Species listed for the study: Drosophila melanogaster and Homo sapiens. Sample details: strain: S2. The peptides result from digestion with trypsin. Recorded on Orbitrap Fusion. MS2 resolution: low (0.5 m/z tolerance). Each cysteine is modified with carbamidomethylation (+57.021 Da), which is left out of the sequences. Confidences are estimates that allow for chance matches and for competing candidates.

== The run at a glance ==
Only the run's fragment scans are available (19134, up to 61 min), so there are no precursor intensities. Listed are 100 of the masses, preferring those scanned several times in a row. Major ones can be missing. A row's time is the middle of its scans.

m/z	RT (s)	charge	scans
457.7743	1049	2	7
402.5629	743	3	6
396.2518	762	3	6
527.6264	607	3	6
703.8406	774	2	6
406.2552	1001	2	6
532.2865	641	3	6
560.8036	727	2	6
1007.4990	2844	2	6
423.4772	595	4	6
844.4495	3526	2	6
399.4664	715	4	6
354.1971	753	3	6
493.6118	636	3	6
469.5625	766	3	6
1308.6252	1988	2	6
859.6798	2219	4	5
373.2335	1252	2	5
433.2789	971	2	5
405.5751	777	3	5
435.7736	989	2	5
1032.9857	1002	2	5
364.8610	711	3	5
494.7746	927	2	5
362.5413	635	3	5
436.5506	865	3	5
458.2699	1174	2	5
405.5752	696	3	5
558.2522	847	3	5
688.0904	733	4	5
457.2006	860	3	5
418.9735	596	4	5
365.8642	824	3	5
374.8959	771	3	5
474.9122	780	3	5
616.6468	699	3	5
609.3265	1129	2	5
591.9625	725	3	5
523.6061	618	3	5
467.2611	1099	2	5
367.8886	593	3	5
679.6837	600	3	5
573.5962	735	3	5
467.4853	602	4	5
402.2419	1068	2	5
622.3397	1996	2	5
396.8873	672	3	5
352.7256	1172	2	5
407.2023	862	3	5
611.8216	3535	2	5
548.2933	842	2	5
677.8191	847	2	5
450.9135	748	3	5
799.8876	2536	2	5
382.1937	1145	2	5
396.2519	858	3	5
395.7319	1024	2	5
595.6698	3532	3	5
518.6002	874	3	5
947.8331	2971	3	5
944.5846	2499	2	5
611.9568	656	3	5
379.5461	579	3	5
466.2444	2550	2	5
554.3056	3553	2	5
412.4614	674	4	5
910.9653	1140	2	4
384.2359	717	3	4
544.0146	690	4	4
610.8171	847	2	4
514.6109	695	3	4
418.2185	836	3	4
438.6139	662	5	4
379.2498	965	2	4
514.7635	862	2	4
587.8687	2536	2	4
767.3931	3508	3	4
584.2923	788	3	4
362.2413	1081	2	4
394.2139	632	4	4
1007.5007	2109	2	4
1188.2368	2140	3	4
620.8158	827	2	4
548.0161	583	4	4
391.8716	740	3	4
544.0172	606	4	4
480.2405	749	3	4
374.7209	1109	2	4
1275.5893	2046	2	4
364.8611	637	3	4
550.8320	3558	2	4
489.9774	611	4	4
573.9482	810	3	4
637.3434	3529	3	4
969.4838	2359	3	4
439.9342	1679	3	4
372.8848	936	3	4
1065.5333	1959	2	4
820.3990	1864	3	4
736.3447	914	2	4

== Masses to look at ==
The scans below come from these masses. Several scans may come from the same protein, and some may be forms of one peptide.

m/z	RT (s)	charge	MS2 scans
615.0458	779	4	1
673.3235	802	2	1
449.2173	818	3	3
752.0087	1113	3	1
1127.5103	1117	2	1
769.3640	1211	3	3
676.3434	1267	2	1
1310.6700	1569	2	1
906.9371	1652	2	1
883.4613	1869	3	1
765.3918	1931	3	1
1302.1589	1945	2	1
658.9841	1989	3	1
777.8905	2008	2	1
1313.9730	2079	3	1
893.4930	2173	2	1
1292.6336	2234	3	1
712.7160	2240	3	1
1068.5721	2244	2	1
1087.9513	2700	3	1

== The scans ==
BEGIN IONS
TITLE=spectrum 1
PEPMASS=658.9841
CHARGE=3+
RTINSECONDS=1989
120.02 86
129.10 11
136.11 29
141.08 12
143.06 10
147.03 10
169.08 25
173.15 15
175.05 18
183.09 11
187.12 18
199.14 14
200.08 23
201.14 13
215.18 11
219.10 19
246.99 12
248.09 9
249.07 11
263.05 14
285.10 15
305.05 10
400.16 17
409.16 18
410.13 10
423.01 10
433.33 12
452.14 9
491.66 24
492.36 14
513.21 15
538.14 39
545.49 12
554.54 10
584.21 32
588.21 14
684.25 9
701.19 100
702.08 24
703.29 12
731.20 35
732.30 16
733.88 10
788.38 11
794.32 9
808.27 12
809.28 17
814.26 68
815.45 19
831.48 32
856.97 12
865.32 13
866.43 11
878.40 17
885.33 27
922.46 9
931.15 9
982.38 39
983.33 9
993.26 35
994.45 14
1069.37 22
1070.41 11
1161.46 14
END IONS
Assigned peaks: 175.05 (y1 +R) | 409.16 (y3 +SF) | 538.14 (y4 +E) | 701.19 (y5 +Y) | 814.26 (y6 +L) | 885.33 (y7 +A) | 982.38 (y8 +P) | 491.66 (y8^2) | 788.38 (y13^2) | 285.10 (b2 +FH) | 143.06 (b2^2) | 400.16 (b3 +D) | 513.21 (b4 +L) | 584.21 (b5 +A) | 731.20 (b6 +F) | 878.40 (b7 +F) | 993.26 (b8 +D) | 1161.46 (b10 +PA) | 305.05 (y2-17) | 120.02 (immonium F) | 136.11 (immonium Y) | 702.08 (y5+i) | 732.30 (b6+i) | 815.45 (y6+i) | 983.33 (y8+i) | 994.45 (b8+i)
Matches:
* FHDLAFFDPALYESFR (confidence 99%)
From: E3 ubiquitin-protein ligase hyd (hyd, P51592)

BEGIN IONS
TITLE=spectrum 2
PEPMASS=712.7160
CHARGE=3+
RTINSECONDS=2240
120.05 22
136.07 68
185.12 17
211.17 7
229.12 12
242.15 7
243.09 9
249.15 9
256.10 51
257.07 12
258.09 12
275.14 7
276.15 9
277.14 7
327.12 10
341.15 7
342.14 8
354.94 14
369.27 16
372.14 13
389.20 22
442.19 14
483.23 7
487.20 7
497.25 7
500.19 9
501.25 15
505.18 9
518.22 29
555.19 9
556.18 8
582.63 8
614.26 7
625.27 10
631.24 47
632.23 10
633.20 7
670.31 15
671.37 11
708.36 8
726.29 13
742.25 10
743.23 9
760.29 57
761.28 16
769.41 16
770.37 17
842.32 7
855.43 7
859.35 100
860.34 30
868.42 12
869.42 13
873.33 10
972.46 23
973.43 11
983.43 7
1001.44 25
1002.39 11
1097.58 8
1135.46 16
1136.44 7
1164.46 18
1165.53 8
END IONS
Assigned peaks: 275.14 (y2 +QK) | 389.20 (y3 +N) | 518.22 (y4 +E) | 631.24 (y5 +L) | 760.29 (y6 +E) | 859.35 (y7 +V) | 972.46 (y8 +I) | 487.20 (y8^2) | 1135.46 (y9 +Y) | 256.10 (b3 +AAI) | 369.27 (b4 +L) | 497.25 (b5 +Q) | 625.27 (b6 +Q) | 726.29 (b7 +T) | 873.33 (b8 +F) | 1001.44 (b9 +Q) | 501.25 (b9^2) | 1164.46 (b10 +Y) | 582.63 (b10^2) | 372.14 (y3-17) | 500.19 (y4-18) | 614.26 (y5-17) | 742.25 (y6-18) | 842.32 (y7-17) | 708.36 (b7-18) | 855.43 (b8-18) | 983.43 (b9-18) | 341.15 (a4) | 120.05 (immonium F) | 136.07 (immonium Y) | 761.28 (y6+i) | 860.34 (y7+i) | 973.43 (y8+i) | 1002.39 (b9+i) | 1136.44 (y9+i) | 1165.53 (b10+i)
Matches:
* AAILQQTFQYIVELENQK (confidence 99%)
From: Activator protein 4 (crp, Q9V406)

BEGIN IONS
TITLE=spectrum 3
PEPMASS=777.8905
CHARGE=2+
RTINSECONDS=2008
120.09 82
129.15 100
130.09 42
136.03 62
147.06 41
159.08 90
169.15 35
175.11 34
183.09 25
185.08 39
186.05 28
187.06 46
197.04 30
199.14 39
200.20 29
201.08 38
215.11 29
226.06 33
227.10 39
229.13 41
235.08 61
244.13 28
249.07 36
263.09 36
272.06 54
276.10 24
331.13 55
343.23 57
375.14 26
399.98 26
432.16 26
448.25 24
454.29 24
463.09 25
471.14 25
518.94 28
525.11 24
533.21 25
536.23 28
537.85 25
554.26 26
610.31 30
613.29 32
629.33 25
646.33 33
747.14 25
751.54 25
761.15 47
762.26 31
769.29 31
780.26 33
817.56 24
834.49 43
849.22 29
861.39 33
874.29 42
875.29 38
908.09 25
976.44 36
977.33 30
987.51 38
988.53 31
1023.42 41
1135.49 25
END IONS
Assigned peaks: 147.06 (y1 +K) | 331.13 (y3 +PS) | 432.16 (y4 +T) | 533.21 (y5 +T) | 646.33 (y6 +L) | 874.29 (y8 +ID) | 987.51 (y9 +L) | 129.15 (y1-18) | 629.33 (y6-17) | 185.08 (b2-18) | 272.06 (b3-18) | 175.11 (a2) | 120.09 (immonium F) | 988.53 (y9+i)
Matches:
* DSSMFLIDLTTPSK (confidence 98%)
From: Titin (clone 1.14, B7Z0I8)

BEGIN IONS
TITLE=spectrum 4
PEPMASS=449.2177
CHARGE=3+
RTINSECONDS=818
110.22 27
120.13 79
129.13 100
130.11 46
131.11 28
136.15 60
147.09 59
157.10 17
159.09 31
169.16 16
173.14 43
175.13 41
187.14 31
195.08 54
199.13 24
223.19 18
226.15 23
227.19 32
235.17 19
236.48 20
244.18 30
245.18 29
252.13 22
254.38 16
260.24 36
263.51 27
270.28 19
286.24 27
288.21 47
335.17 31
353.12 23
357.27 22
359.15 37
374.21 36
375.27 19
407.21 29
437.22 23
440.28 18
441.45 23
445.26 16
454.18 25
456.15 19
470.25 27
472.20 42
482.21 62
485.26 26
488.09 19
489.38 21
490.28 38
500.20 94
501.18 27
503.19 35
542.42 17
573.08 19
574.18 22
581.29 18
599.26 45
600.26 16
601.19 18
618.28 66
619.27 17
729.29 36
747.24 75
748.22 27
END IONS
Assigned peaks: 147.09 (y1 +K) | 260.24 (y2 +I) | 374.21 (y3 +N) | 503.19 (y4 +E) | 618.28 (y5 +D) | 747.24 (y6 +E) | 195.08 (b2 +GH) | 252.13 (b3 +G) | 353.12 (b4 +T) | 500.20 (b5 +F) | 599.26 (b6 +V) | 485.26 (y4-18) | 482.21 (b5-18) | 581.29 (b6-18) | 120.13 (immonium F) | 501.18 (b5+i) | 619.27 (y5+i) | 748.22 (y6+i)
Matches:
* GHGTFVEDENIK (confidence 99%)
From: Exosome complex component RRP4 (Rrp4-RA, M9THE4)

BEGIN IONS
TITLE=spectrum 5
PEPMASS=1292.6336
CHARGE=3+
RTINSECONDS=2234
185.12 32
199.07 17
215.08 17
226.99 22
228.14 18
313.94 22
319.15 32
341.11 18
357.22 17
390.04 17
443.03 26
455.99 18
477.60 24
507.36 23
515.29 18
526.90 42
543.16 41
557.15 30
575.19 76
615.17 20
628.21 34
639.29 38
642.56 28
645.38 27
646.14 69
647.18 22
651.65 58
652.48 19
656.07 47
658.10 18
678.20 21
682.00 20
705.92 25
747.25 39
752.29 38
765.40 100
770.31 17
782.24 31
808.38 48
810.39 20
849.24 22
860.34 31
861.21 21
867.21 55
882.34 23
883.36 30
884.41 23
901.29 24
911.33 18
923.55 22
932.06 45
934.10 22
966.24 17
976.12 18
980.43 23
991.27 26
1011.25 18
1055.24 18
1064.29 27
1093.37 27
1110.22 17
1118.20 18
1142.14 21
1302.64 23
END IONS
Assigned peaks: 319.15 (y3 +ATK) | 390.04 (y4 +A) | 575.19 (y7 +GGA) | 646.14 (y8 +A) | 747.25 (y9 +T) | 860.34 (y10 +L) | 1302.64 (y14) | 651.65 (y14^2) | 808.38 (y17^2 +SPE) | 215.08 (b2 +LT) | 543.16 (b5 +DNV) | 770.31 (b7 +IN) | 883.36 (b8 +I) | 557.15 (y7-18) | 752.29 (b7-18) | 628.21 (y8-18 or a6) | 647.18 (y8+i) | 861.21 (y10+i)
Matches:
* LTDNVINIQAISDSSDEGLGSMSPEPMTLLTAGGAAATK (confidence 90%)
From: Activator protein 4 (crp, Q9V406)

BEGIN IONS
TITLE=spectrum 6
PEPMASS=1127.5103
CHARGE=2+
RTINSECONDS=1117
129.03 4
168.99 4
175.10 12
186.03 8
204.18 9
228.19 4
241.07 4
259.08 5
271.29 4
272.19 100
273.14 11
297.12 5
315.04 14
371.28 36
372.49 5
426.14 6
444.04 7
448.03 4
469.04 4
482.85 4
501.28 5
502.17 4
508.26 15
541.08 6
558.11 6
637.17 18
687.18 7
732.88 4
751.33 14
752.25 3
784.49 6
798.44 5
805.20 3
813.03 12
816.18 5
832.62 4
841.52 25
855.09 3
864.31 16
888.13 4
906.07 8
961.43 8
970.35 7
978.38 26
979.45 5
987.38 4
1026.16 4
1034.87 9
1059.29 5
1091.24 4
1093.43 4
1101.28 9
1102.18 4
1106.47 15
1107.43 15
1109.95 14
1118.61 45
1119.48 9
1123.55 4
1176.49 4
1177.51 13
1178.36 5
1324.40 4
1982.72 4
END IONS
Assigned peaks: 175.10 (y1 +R) | 272.19 (y2 +P) | 371.28 (y3 +V) | 508.26 (y4 +H) | 637.17 (y5 +E) | 751.33 (y6 +N) | 864.31 (y7 +L) | 978.38 (y8 +N) | 1106.47 (y9 +Q) | 1177.51 (y10 +A) | 784.49 (y14^2) | 813.03 (y15^2 +G) | 841.52 (y16^2 +G) | 906.07 (y17^2 +E) | 970.35 (y18^2 +E) | 1034.87 (y19^2 +E) | 186.03 (b2 +GQ) | 315.04 (b3 +E) | 444.04 (b4 +E) | 687.18 (b7 +EGG) | 816.18 (b8 +E) | 1982.72 (b19) | 961.43 (y8-17) | 168.99 (b2-17) | 297.12 (b3-18) | 426.14 (b4-18) | 855.09 (b9-18) | 1059.29 (b11-18) | 1118.61 (parent-18^2) | 752.25 (y6+i) | 979.45 (y8+i) | 1178.36 (y10+i)
Matches:
* GQEEEGGEGGFAQNLNEHVPR (confidence 99%)
From: Exosome complex component RRP4 (Rrp4-RA, M9THE4)

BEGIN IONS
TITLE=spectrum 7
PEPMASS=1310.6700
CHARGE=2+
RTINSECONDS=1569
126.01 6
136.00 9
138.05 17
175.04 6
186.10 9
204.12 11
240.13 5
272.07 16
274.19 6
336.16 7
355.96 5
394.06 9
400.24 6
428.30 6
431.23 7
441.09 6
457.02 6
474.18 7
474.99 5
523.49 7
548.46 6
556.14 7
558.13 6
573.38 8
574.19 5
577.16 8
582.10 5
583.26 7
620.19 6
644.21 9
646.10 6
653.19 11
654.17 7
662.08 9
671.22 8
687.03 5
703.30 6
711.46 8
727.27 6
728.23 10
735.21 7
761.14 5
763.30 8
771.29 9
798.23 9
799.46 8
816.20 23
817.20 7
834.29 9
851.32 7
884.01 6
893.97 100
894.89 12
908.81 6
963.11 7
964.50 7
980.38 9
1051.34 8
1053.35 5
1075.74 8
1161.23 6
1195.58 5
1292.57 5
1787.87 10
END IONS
Assigned peaks: 175.04 (y1 +R) | 272.07 (y2 +P) | 964.50 (y10) | 1051.34 (y11 +S) | 893.97 (y20^2) | 980.38 (y22^2 +TA) | 662.08 (b6) | 834.29 (b8 +TA) | 474.18 (b4-18) | 573.38 (b5-18) | 644.21 (b6-18) | 816.20 (b8-18) | 735.21 (a7) | 136.00 (immonium Y)
Matches:
* QLYSVATAPPGTAVAAASGGSSGAYIPR (confidence 90%)
From: Activator protein 4 (crp, Q9V406)

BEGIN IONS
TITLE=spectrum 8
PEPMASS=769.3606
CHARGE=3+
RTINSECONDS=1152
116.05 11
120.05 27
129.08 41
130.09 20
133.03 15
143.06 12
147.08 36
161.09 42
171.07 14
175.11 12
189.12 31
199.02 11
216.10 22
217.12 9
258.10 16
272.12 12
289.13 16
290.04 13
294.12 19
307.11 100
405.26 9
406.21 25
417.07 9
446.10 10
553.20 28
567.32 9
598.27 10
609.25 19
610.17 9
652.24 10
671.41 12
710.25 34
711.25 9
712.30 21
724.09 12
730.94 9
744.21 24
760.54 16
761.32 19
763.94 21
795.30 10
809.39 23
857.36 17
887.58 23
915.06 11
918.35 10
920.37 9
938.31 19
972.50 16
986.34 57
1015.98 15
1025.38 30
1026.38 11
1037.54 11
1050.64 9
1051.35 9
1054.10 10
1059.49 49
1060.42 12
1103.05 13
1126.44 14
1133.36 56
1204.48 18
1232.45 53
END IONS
Assigned peaks: 147.08 (y1 +K) | 294.12 (y2 +F) | 609.25 (y4 +WE) | 710.25 (y5 +T) | 809.39 (y6 +V) | 938.31 (y7 +E) | 1025.38 (y8 +S) | 1126.44 (y9 +T) | 763.94 (y13^2) | 915.06 (y16^2 +SSK) | 972.50 (y17^2 +D) | 1015.98 (y18^2 +S) | 1059.49 (y19^2 +S) | 1103.05 (y20^2 +S) | 189.12 (b2 +TS) | 652.24 (b7) | 129.08 (y1-18) | 920.37 (y7-18) | 1050.64 (y19-18^2) | 171.07 (b2-18) | 258.10 (b3-18) | 161.09 (a2) | 120.05 (immonium F) | 610.17 (y4+i) | 711.25 (y5+i) | 1026.38 (y8+i)
Matches:
* TSSSDSSKPTTTTSEVTWEFK (confidence 99%)
From: CD2 antigen cytoplasmic tail-binding protein 2 homolog (holn1, Q9VKV5)

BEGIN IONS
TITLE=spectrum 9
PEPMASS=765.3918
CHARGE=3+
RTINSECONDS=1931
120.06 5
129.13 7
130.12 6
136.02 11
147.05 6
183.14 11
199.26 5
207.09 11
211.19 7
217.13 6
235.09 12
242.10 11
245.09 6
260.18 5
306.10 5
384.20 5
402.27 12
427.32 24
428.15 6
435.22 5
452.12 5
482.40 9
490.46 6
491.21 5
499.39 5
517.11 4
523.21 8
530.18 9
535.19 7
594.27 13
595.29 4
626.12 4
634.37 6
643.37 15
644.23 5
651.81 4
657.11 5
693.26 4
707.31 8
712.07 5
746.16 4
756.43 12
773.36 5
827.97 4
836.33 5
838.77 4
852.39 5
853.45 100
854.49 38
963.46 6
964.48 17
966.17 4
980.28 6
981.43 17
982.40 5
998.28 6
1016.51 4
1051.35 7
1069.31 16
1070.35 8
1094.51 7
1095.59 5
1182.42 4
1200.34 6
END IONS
Assigned peaks: 147.05 (y1 +K) | 260.18 (y2 +I) | 402.27 (y4 +AA) | 530.18 (y5 +Q) | 643.37 (y6 +L) | 756.43 (y7 +I) | 853.45 (y8 +P) | 427.32 (y8^2) | 981.43 (y9 +Q) | 1094.51 (y10 +L) | 235.09 (b2 +AY) | 306.10 (b3 +A) | 435.22 (b4 +E) | 998.28 (b10) | 1069.31 (b11 +A) | 535.19 (b11^2) | 1200.34 (b12 +M) | 242.10 (y2-18) | 384.20 (y4-18) | 963.46 (y9-18) | 964.48 (y9-17) | 980.28 (b10-18) | 1051.35 (b11-18) | 207.09 (a2) | 136.02 (immonium Y) | 644.23 (y6+i) | 854.49 (y8+i) | 1070.35 (b11+i) | 1095.59 (y10+i)
Matches:
* AYAEGCTSSAAMLQPILQAAIK (confidence 99%)
From: Activator protein 4 (crp, Q9V406)

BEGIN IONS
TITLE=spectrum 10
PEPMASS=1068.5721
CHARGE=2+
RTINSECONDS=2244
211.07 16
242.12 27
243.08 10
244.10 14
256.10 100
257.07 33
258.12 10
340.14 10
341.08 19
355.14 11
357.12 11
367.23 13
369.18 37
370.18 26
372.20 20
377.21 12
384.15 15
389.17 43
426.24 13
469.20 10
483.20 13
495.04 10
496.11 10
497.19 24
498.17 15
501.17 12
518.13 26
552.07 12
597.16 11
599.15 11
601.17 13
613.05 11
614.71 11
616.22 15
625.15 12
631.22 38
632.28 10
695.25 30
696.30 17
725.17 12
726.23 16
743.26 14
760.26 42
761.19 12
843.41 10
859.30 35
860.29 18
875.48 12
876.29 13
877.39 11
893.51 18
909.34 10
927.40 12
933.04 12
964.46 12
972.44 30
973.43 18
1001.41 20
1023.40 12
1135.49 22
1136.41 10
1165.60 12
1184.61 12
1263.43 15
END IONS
Same neutral mass as scan 2, at another charge and at about the same time. Recurring here: scan 2's b9, y3, y4, y5, y6, y7, y8 and y9.
Assigned peaks: 389.17 (y3 +NQK) | 518.13 (y4 +E) | 631.22 (y5 +L) | 760.26 (y6 +E) | 859.30 (y7 +V) | 972.44 (y8 +I) | 1135.49 (y9 +Y) | 1263.43 (y10 +Q) | 256.10 (b3 +AAI) | 369.18 (b4 +L) | 497.19 (b5 +Q) | 625.15 (b6 +Q) | 726.23 (b7 +T) | 1001.41 (b9 +FQ) | 743.26 (y6-17) | 341.08 (a4) | 469.20 (a5) | 597.16 (a6) | 632.28 (y5+i) | 761.19 (y6+i) | 860.29 (y7+i) | 973.43 (y8+i) | 1136.41 (y9+i)
Matches:
* AAILQQTFQYIVELENQK (confidence 99%)
From: Activator protein 4 (crp, Q9V406)

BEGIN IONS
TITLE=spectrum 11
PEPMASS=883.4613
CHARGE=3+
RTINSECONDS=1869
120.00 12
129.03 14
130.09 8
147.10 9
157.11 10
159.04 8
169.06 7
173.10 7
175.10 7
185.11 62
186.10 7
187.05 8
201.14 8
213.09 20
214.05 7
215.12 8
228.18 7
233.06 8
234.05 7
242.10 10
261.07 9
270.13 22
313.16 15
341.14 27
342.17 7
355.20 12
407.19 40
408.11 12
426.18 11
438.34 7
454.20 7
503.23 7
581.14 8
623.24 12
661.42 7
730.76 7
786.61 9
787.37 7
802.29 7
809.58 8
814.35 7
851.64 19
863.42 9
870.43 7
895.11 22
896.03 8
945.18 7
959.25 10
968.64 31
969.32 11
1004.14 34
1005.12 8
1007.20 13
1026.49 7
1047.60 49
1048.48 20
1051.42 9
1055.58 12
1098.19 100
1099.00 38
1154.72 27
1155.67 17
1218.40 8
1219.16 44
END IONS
Assigned peaks: 147.10 (y1 +K) | 407.19 (y3 +PY) | 623.24 (y5 +SE) | 851.64 (y14^2) | 895.11 (y15^2 +S) | 968.64 (y16^2 +F) | 1004.14 (y17^2 +A) | 1047.60 (y18^2 +S) | 1098.19 (y19^2 +T) | 1154.72 (y20^2 +I) | 1218.40 (y22^2 +GA) | 213.09 (b2 +LV) | 270.13 (b3 +G) | 341.14 (b4 +A) | 454.20 (b5 +I) | 129.03 (y1-18) | 185.11 (a2) | 242.10 (a3) | 313.16 (a4) | 120.00 (immonium F) | 159.04 (immonium W) | 408.11 (y3+i)
Matches:
* LVGAITSAFSEIRPPNWSVSEPYK (confidence 99%)
From: Mediator of RNA polymerase II transcription subunit 23 (MED23, Q9W1X7)

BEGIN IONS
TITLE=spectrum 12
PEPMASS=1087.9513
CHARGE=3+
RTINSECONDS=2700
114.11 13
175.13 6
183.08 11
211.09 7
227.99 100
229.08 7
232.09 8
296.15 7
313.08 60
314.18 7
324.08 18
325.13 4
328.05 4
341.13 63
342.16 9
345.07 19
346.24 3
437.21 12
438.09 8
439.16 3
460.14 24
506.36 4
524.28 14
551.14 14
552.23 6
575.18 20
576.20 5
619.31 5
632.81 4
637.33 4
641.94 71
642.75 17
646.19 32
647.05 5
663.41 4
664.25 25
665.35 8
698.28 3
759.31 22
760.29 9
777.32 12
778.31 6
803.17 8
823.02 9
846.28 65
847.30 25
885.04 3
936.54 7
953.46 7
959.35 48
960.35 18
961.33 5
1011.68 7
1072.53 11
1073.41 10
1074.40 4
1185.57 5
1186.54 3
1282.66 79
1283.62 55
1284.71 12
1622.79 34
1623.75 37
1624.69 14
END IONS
Assigned peaks: none made
Matches: unidentified

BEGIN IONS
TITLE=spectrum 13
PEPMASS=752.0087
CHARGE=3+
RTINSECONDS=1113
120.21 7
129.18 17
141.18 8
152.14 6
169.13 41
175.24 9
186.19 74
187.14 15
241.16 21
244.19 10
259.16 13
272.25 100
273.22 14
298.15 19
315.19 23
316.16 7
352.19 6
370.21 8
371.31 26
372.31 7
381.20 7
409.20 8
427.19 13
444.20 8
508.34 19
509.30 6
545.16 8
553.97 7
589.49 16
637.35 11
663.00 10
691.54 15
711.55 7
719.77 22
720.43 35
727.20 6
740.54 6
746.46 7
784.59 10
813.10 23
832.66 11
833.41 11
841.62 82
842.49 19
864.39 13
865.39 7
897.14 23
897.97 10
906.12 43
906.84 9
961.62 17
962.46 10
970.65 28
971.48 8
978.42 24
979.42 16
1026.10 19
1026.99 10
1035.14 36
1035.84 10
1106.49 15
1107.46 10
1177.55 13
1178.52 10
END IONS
Same neutral mass as scan 6, at another charge and at about the same time. The peaks in common include scan 6's y9, y10, y14^2, y15^2, y16^2, y17^2, y18^2 and y19^2.
Assigned peaks: 175.24 (y1 +R) | 272.25 (y2 +P) | 371.31 (y3 +V) | 508.34 (y4 +H) | 637.35 (y5 +E) | 864.39 (y7 +LN) | 978.42 (y8 +N) | 1106.49 (y9 +Q) | 553.97 (y9^2) | 1177.55 (y10 +A) | 589.49 (y10^2) | 663.00 (y11^2 +F) | 691.54 (y12^2 +G) | 719.77 (y13^2 +G) | 784.59 (y14^2 +E) | 813.10 (y15^2 +G) | 841.62 (y16^2 +G) | 906.12 (y17^2 +E) | 970.65 (y18^2 +E) | 1035.14 (y19^2 +E) | 186.19 (b2 +GQ) | 315.19 (b3 +E) | 444.20 (b4 +E) | 897.14 (y17-18^2) | 1026.10 (y19-18^2) | 169.13 (b2-17) | 298.15 (b3-17) | 427.19 (b4-17) | 961.62 (y18-18^2 or y8-17) | 120.21 (immonium F) | 372.31 (y3+i) | 509.30 (y4+i) | 865.39 (y7+i) | 979.42 (y8+i) | 1107.46 (y9+i) | 1178.52 (y10+i)
Matches:
* GQEEEGGEGGFAQNLNEHVPR (confidence 99%)
From: Exosome complex component RRP4 (Rrp4-RA, M9THE4)

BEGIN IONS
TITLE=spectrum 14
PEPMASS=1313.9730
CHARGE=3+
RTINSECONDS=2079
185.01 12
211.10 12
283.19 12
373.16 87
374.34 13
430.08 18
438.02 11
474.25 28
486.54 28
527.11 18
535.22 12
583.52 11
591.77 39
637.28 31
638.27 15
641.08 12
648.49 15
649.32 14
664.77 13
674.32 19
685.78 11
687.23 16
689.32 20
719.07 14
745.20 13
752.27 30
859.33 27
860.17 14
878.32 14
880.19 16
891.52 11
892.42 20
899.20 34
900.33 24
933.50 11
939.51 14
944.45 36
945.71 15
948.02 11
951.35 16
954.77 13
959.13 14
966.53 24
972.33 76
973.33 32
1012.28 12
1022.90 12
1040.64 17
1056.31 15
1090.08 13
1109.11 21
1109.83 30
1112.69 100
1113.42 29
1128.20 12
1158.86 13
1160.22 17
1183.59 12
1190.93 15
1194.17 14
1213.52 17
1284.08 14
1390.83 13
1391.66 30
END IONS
Assigned peaks: 373.16 (y3 +PTR) | 474.25 (y4 +T) | 637.28 (y5 +Y) | 752.27 (y6 +D) | 899.20 (y7 +F) | 1213.52 (y11) | 664.77 (y12^2 +D) | 1022.90 (y20^2) | 674.32 (b5) | 745.20 (b6 +A) | 859.33 (b7 +N) | 430.08 (b7^2) | 972.33 (b8 +L) | 535.22 (b9^2 +P) | 591.77 (b10^2 +L) | 648.49 (b11^2 +L) | 891.52 (b16^2) | 1112.69 (b21^2) | 944.45 (a8) | 374.34 (y3+i) | 638.27 (y5+i) | 860.17 (b7+i) | 900.33 (y7+i) | 973.33 (b8+i)
Matches:
* RQELFANLPLLVTTNANNSGATNDGDGGSIFDYTPTR (confidence 99%)
From: E3 ubiquitin-protein ligase hyd (hyd, P51592)

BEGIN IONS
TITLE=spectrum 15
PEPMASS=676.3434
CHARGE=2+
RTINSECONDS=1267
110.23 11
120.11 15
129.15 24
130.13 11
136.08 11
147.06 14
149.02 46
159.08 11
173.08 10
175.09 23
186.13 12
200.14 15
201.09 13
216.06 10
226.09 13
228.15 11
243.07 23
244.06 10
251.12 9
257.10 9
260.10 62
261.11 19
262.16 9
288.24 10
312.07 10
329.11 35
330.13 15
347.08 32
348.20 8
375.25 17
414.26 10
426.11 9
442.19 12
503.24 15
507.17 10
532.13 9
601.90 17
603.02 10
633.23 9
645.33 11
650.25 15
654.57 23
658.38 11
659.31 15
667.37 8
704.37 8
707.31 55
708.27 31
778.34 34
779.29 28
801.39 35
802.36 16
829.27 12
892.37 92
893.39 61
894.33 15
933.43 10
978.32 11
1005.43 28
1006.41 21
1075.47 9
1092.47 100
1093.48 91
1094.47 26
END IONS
Assigned peaks: 175.09 (y1 +R) | 288.24 (y2 +L) | 375.25 (y3 +S) | 503.24 (y4 +Q) | 650.25 (y5 +F) | 707.31 (y6 +G) | 778.34 (y7 +A) | 892.37 (y8 +N) | 1005.43 (y9 +I) | 1092.47 (y10 +S) | 260.10 (b2 +MQ) | 347.08 (b3 +S) | 645.33 (b6 +INA) | 633.23 (y5-17) | 1075.47 (y10-17) | 243.07 (b2-17) | 329.11 (b3-18) | 442.19 (b4-18) | 667.37 (parent-18^2) | 120.11 (immonium F) | 708.27 (y6+i) | 893.39 (y8+i) | 1006.41 (y9+i)
Matches:
* MQSINAGFQSLR (confidence 99%)
From: Activator protein 4 (crp, Q9V406)

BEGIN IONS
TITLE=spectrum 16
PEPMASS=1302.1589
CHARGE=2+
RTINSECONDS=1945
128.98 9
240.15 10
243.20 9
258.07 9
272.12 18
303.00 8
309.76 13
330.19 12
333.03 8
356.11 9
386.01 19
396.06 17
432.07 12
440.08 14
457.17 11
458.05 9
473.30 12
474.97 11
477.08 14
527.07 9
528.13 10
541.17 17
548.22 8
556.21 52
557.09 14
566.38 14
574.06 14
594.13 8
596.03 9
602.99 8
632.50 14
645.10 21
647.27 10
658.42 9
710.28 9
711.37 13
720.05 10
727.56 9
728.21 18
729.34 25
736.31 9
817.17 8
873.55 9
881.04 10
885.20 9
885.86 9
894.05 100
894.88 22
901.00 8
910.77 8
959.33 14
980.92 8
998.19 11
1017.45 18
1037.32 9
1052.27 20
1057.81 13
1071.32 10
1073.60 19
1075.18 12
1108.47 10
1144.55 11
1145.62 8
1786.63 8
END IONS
Relative to scan 7, this peptide measures about 17.02 Da lighter. Shared peaks include scan 7's y2 and y20^2. Moved by the same mass: scan 7's b6 to 645.10, b8 to 817.17.
Assigned peaks: 272.12 (y2 +PR) | 548.22 (y4 +YI) | 1786.63 (y20) | 894.05 (y20^2) | 1108.47 (y25^2) | 474.97 (b4) | 574.06 (b5 +V) | 645.10 (b6 +A) | 817.17 (b8 +TA) | 457.17 (b4-18) | 556.21 (b5-18) | 728.21 (b7-18) | 729.34 (b7-17)
Matches:
* [Gln->pyro-Glu]-QLYSVATAPPGTAVAAASGGSSGAYIPR (confidence 90%)
From: Activator protein 4 (crp, Q9V406)

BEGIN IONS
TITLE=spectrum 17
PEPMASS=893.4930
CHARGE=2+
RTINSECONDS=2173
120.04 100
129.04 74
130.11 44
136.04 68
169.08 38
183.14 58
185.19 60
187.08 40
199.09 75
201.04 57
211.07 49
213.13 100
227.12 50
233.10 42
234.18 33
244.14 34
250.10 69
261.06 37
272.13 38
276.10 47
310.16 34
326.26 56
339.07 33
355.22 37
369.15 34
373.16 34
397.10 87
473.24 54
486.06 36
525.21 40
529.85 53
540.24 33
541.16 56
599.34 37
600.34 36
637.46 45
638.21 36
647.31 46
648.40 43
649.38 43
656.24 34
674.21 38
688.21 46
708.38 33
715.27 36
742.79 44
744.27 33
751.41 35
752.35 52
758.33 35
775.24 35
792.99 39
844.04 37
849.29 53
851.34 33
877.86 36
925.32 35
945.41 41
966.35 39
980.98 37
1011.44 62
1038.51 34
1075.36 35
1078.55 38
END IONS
Assigned peaks: 397.10 (y3 +YSK) | 525.21 (y4 +Q) | 638.21 (y5 +I) | 966.35 (y8 +NDV) | 213.13 (b2 +LV) | 326.26 (b3 +L) | 473.24 (b4 +F) | 129.04 (y1-18) | 185.19 (a2) | 120.04 (immonium F) | 136.04 (immonium Y)
Matches:
* LVLFYLANDVIQYSK (confidence 99%)
From: Uncharacterized protein, isoform C (Dmel\CG15160, X2JAA3)

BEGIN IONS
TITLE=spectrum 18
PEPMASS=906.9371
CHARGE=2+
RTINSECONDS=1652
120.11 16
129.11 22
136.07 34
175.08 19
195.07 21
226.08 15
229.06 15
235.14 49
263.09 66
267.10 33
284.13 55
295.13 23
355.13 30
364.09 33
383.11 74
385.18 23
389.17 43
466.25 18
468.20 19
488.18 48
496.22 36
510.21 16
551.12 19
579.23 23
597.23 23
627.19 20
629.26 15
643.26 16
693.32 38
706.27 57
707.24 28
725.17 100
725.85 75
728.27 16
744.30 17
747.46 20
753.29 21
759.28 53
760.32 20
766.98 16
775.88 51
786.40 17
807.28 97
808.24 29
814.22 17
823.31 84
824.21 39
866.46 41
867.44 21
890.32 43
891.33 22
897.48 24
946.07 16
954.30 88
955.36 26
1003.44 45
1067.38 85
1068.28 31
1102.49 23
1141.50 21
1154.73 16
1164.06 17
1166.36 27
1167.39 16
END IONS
Assigned peaks: 175.08 (y1 +R) | 597.23 (y5) | 823.31 (y7 +PE) | 954.30 (y8 +M) | 1067.38 (y9 +L) | 1166.36 (y10 +V) | 725.17 (y13^2 +PGE) | 775.88 (y14^2 +T) | 263.09 (b2 +VY) | 364.09 (b3 +T) | 579.23 (y5-18) | 629.26 (b6-18) | 728.27 (b7-18) | 235.14 (a2) | 120.11 (immonium F) | 136.07 (immonium Y) | 824.21 (y7+i) | 955.36 (y8+i) | 1068.28 (y9+i) | 1167.39 (y10+i)
Matches:
* VYTPGEVLMPEAGFM[Oxidation]R (confidence 65%)
* VYTPGEVLM[Oxidation]PEAGFMR (confidence 35%)
The peaks do not settle the modification site.
From: Exosome complex component RRP4 (Rrp4-RA, M9THE4)

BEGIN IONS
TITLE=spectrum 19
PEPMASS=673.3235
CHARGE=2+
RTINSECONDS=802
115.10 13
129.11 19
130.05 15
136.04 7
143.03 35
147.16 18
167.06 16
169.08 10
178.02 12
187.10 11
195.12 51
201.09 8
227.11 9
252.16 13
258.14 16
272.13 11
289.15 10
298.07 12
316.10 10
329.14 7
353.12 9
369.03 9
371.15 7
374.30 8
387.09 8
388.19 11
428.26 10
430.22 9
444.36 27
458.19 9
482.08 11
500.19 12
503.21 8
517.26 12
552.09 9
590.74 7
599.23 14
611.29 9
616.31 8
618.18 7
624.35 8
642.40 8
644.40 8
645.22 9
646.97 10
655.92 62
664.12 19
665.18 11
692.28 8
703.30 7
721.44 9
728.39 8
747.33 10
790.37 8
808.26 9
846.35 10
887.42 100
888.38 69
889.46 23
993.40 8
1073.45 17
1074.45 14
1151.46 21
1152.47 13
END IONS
The same neutral mass as scan 4, at another charge and at about the same time. The peaks in common include scan 4's b4, b5, b6, y1, y3, y4, y5 and y6.
Assigned peaks: 147.16 (y1 +K) | 374.30 (y3 +NI) | 503.21 (y4 +E) | 618.18 (y5 +D) | 747.33 (y6 +E) | 846.35 (y7 +V) | 993.40 (y8 +F) | 1151.46 (y10 +GT) | 195.12 (b2 +GH) | 252.16 (b3 +G) | 353.12 (b4 +T) | 500.19 (b5 +F) | 599.23 (b6 +V) | 728.39 (b7 +E) | 129.11 (y1-18) | 167.06 (a2) | 1152.47 (y10+i)
Matches:
* GHGTFVEDENIK (confidence 99%)
From: Exosome complex component RRP4 (Rrp4-RA, M9THE4)

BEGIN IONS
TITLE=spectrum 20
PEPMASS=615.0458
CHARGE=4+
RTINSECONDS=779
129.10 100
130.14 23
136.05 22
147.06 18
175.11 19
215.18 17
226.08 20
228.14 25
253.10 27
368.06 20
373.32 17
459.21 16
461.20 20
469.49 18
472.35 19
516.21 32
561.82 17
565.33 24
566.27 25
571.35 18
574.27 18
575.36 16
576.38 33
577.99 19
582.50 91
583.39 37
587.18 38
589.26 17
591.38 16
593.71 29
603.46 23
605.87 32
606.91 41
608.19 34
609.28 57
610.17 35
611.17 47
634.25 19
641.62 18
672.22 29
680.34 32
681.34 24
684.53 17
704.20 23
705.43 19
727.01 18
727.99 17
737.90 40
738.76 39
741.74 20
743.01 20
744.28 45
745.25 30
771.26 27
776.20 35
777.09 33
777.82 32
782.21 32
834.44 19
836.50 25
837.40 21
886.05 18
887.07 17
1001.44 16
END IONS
Assigned peaks: 175.11 (y1 +R) | 834.44 (y7) | 680.34 (y12^2) | 782.21 (y21^3) | 228.14 (b2 +IN) | 609.28 (b17^3) | 684.53 (b13-18^2)
Matches:
* INTDLEVANKAESTHSNNSEQR (confidence 99%)
From: Titin (clone 1.14, B7Z0I8)

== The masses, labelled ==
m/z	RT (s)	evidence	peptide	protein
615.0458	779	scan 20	INTDLEVANKAESTHSNNSEQR	clone 1.14
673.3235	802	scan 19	GHGTFVEDENIK	Rrp4-RA
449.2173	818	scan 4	GHGTFVEDENIK	Rrp4-RA
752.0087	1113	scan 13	GQEEEGGEGGFAQNLNEHVPR	Rrp4-RA
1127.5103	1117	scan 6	GQEEEGGEGGFAQNLNEHVPR	Rrp4-RA
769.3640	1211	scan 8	TSSSDSSKPTTTTSEVTWEFK	holn1
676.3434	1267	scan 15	MQSINAGFQSLR	crp
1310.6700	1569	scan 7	QLYSVATAPPGTAVAAASGGSSGAYIPR	crp
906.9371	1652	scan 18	VYTPGEVLMPEAGFM[Oxidation]R (site uncertain)	Rrp4-RA
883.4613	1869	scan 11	LVGAITSAFSEIRPPNWSVSEPYK	MED23
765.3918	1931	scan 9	AYAEGCTSSAAMLQPILQAAIK	crp
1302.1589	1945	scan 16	[Gln->pyro-Glu]-QLYSVATAPPGTAVAAASGGSSGAYIPR	crp
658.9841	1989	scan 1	FHDLAFFDPALYESFR	hyd
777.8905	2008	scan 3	DSSMFLIDLTTPSK	clone 1.14
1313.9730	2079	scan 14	RQELFANLPLLVTTNANNSGATNDGDGGSIFDYTPTR	hyd
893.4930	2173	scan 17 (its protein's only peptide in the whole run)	LVLFYLANDVIQYSK	Uncharacterized protein, isoform C (X2JAA3) (rests on one peptide)
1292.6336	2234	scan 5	LTDNVINIQAISDSSDEGLGSMSPEPMTLLTAGGAAATK	crp
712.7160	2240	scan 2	AAILQQTFQYIVELENQK	crp
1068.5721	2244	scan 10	AAILQQTFQYIVELENQK	crp
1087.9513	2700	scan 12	no label	-

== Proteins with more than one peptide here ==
- Scans 1 and 14: 2 peptides of E3 ubiquitin-protein ligase hyd (hyd, P51592). These scans cover residues 2069-2105 and 2651-2666 of its 2885 residues.
- Scans 2, 5, 7, 9, 10, 15 and 16: 5 peptides of Activator protein 4 (crp, Q9V406). These scans cover residues 109-120, 134-151, 205-243, 283-310 and 395-416 of its 631 residues.
- Scans 3 and 20: 2 peptides of Titin (clone 1.14, B7Z0I8). These scans cover residues 301-314 and 2571-2592 of its 3441 residues.
- Scans 4, 6, 13, 18 and 19: 3 peptides of Exosome complex component RRP4 (Rrp4-RA, M9THE4). These scans cover residues 50-77 and 234-254 of its 319 residues.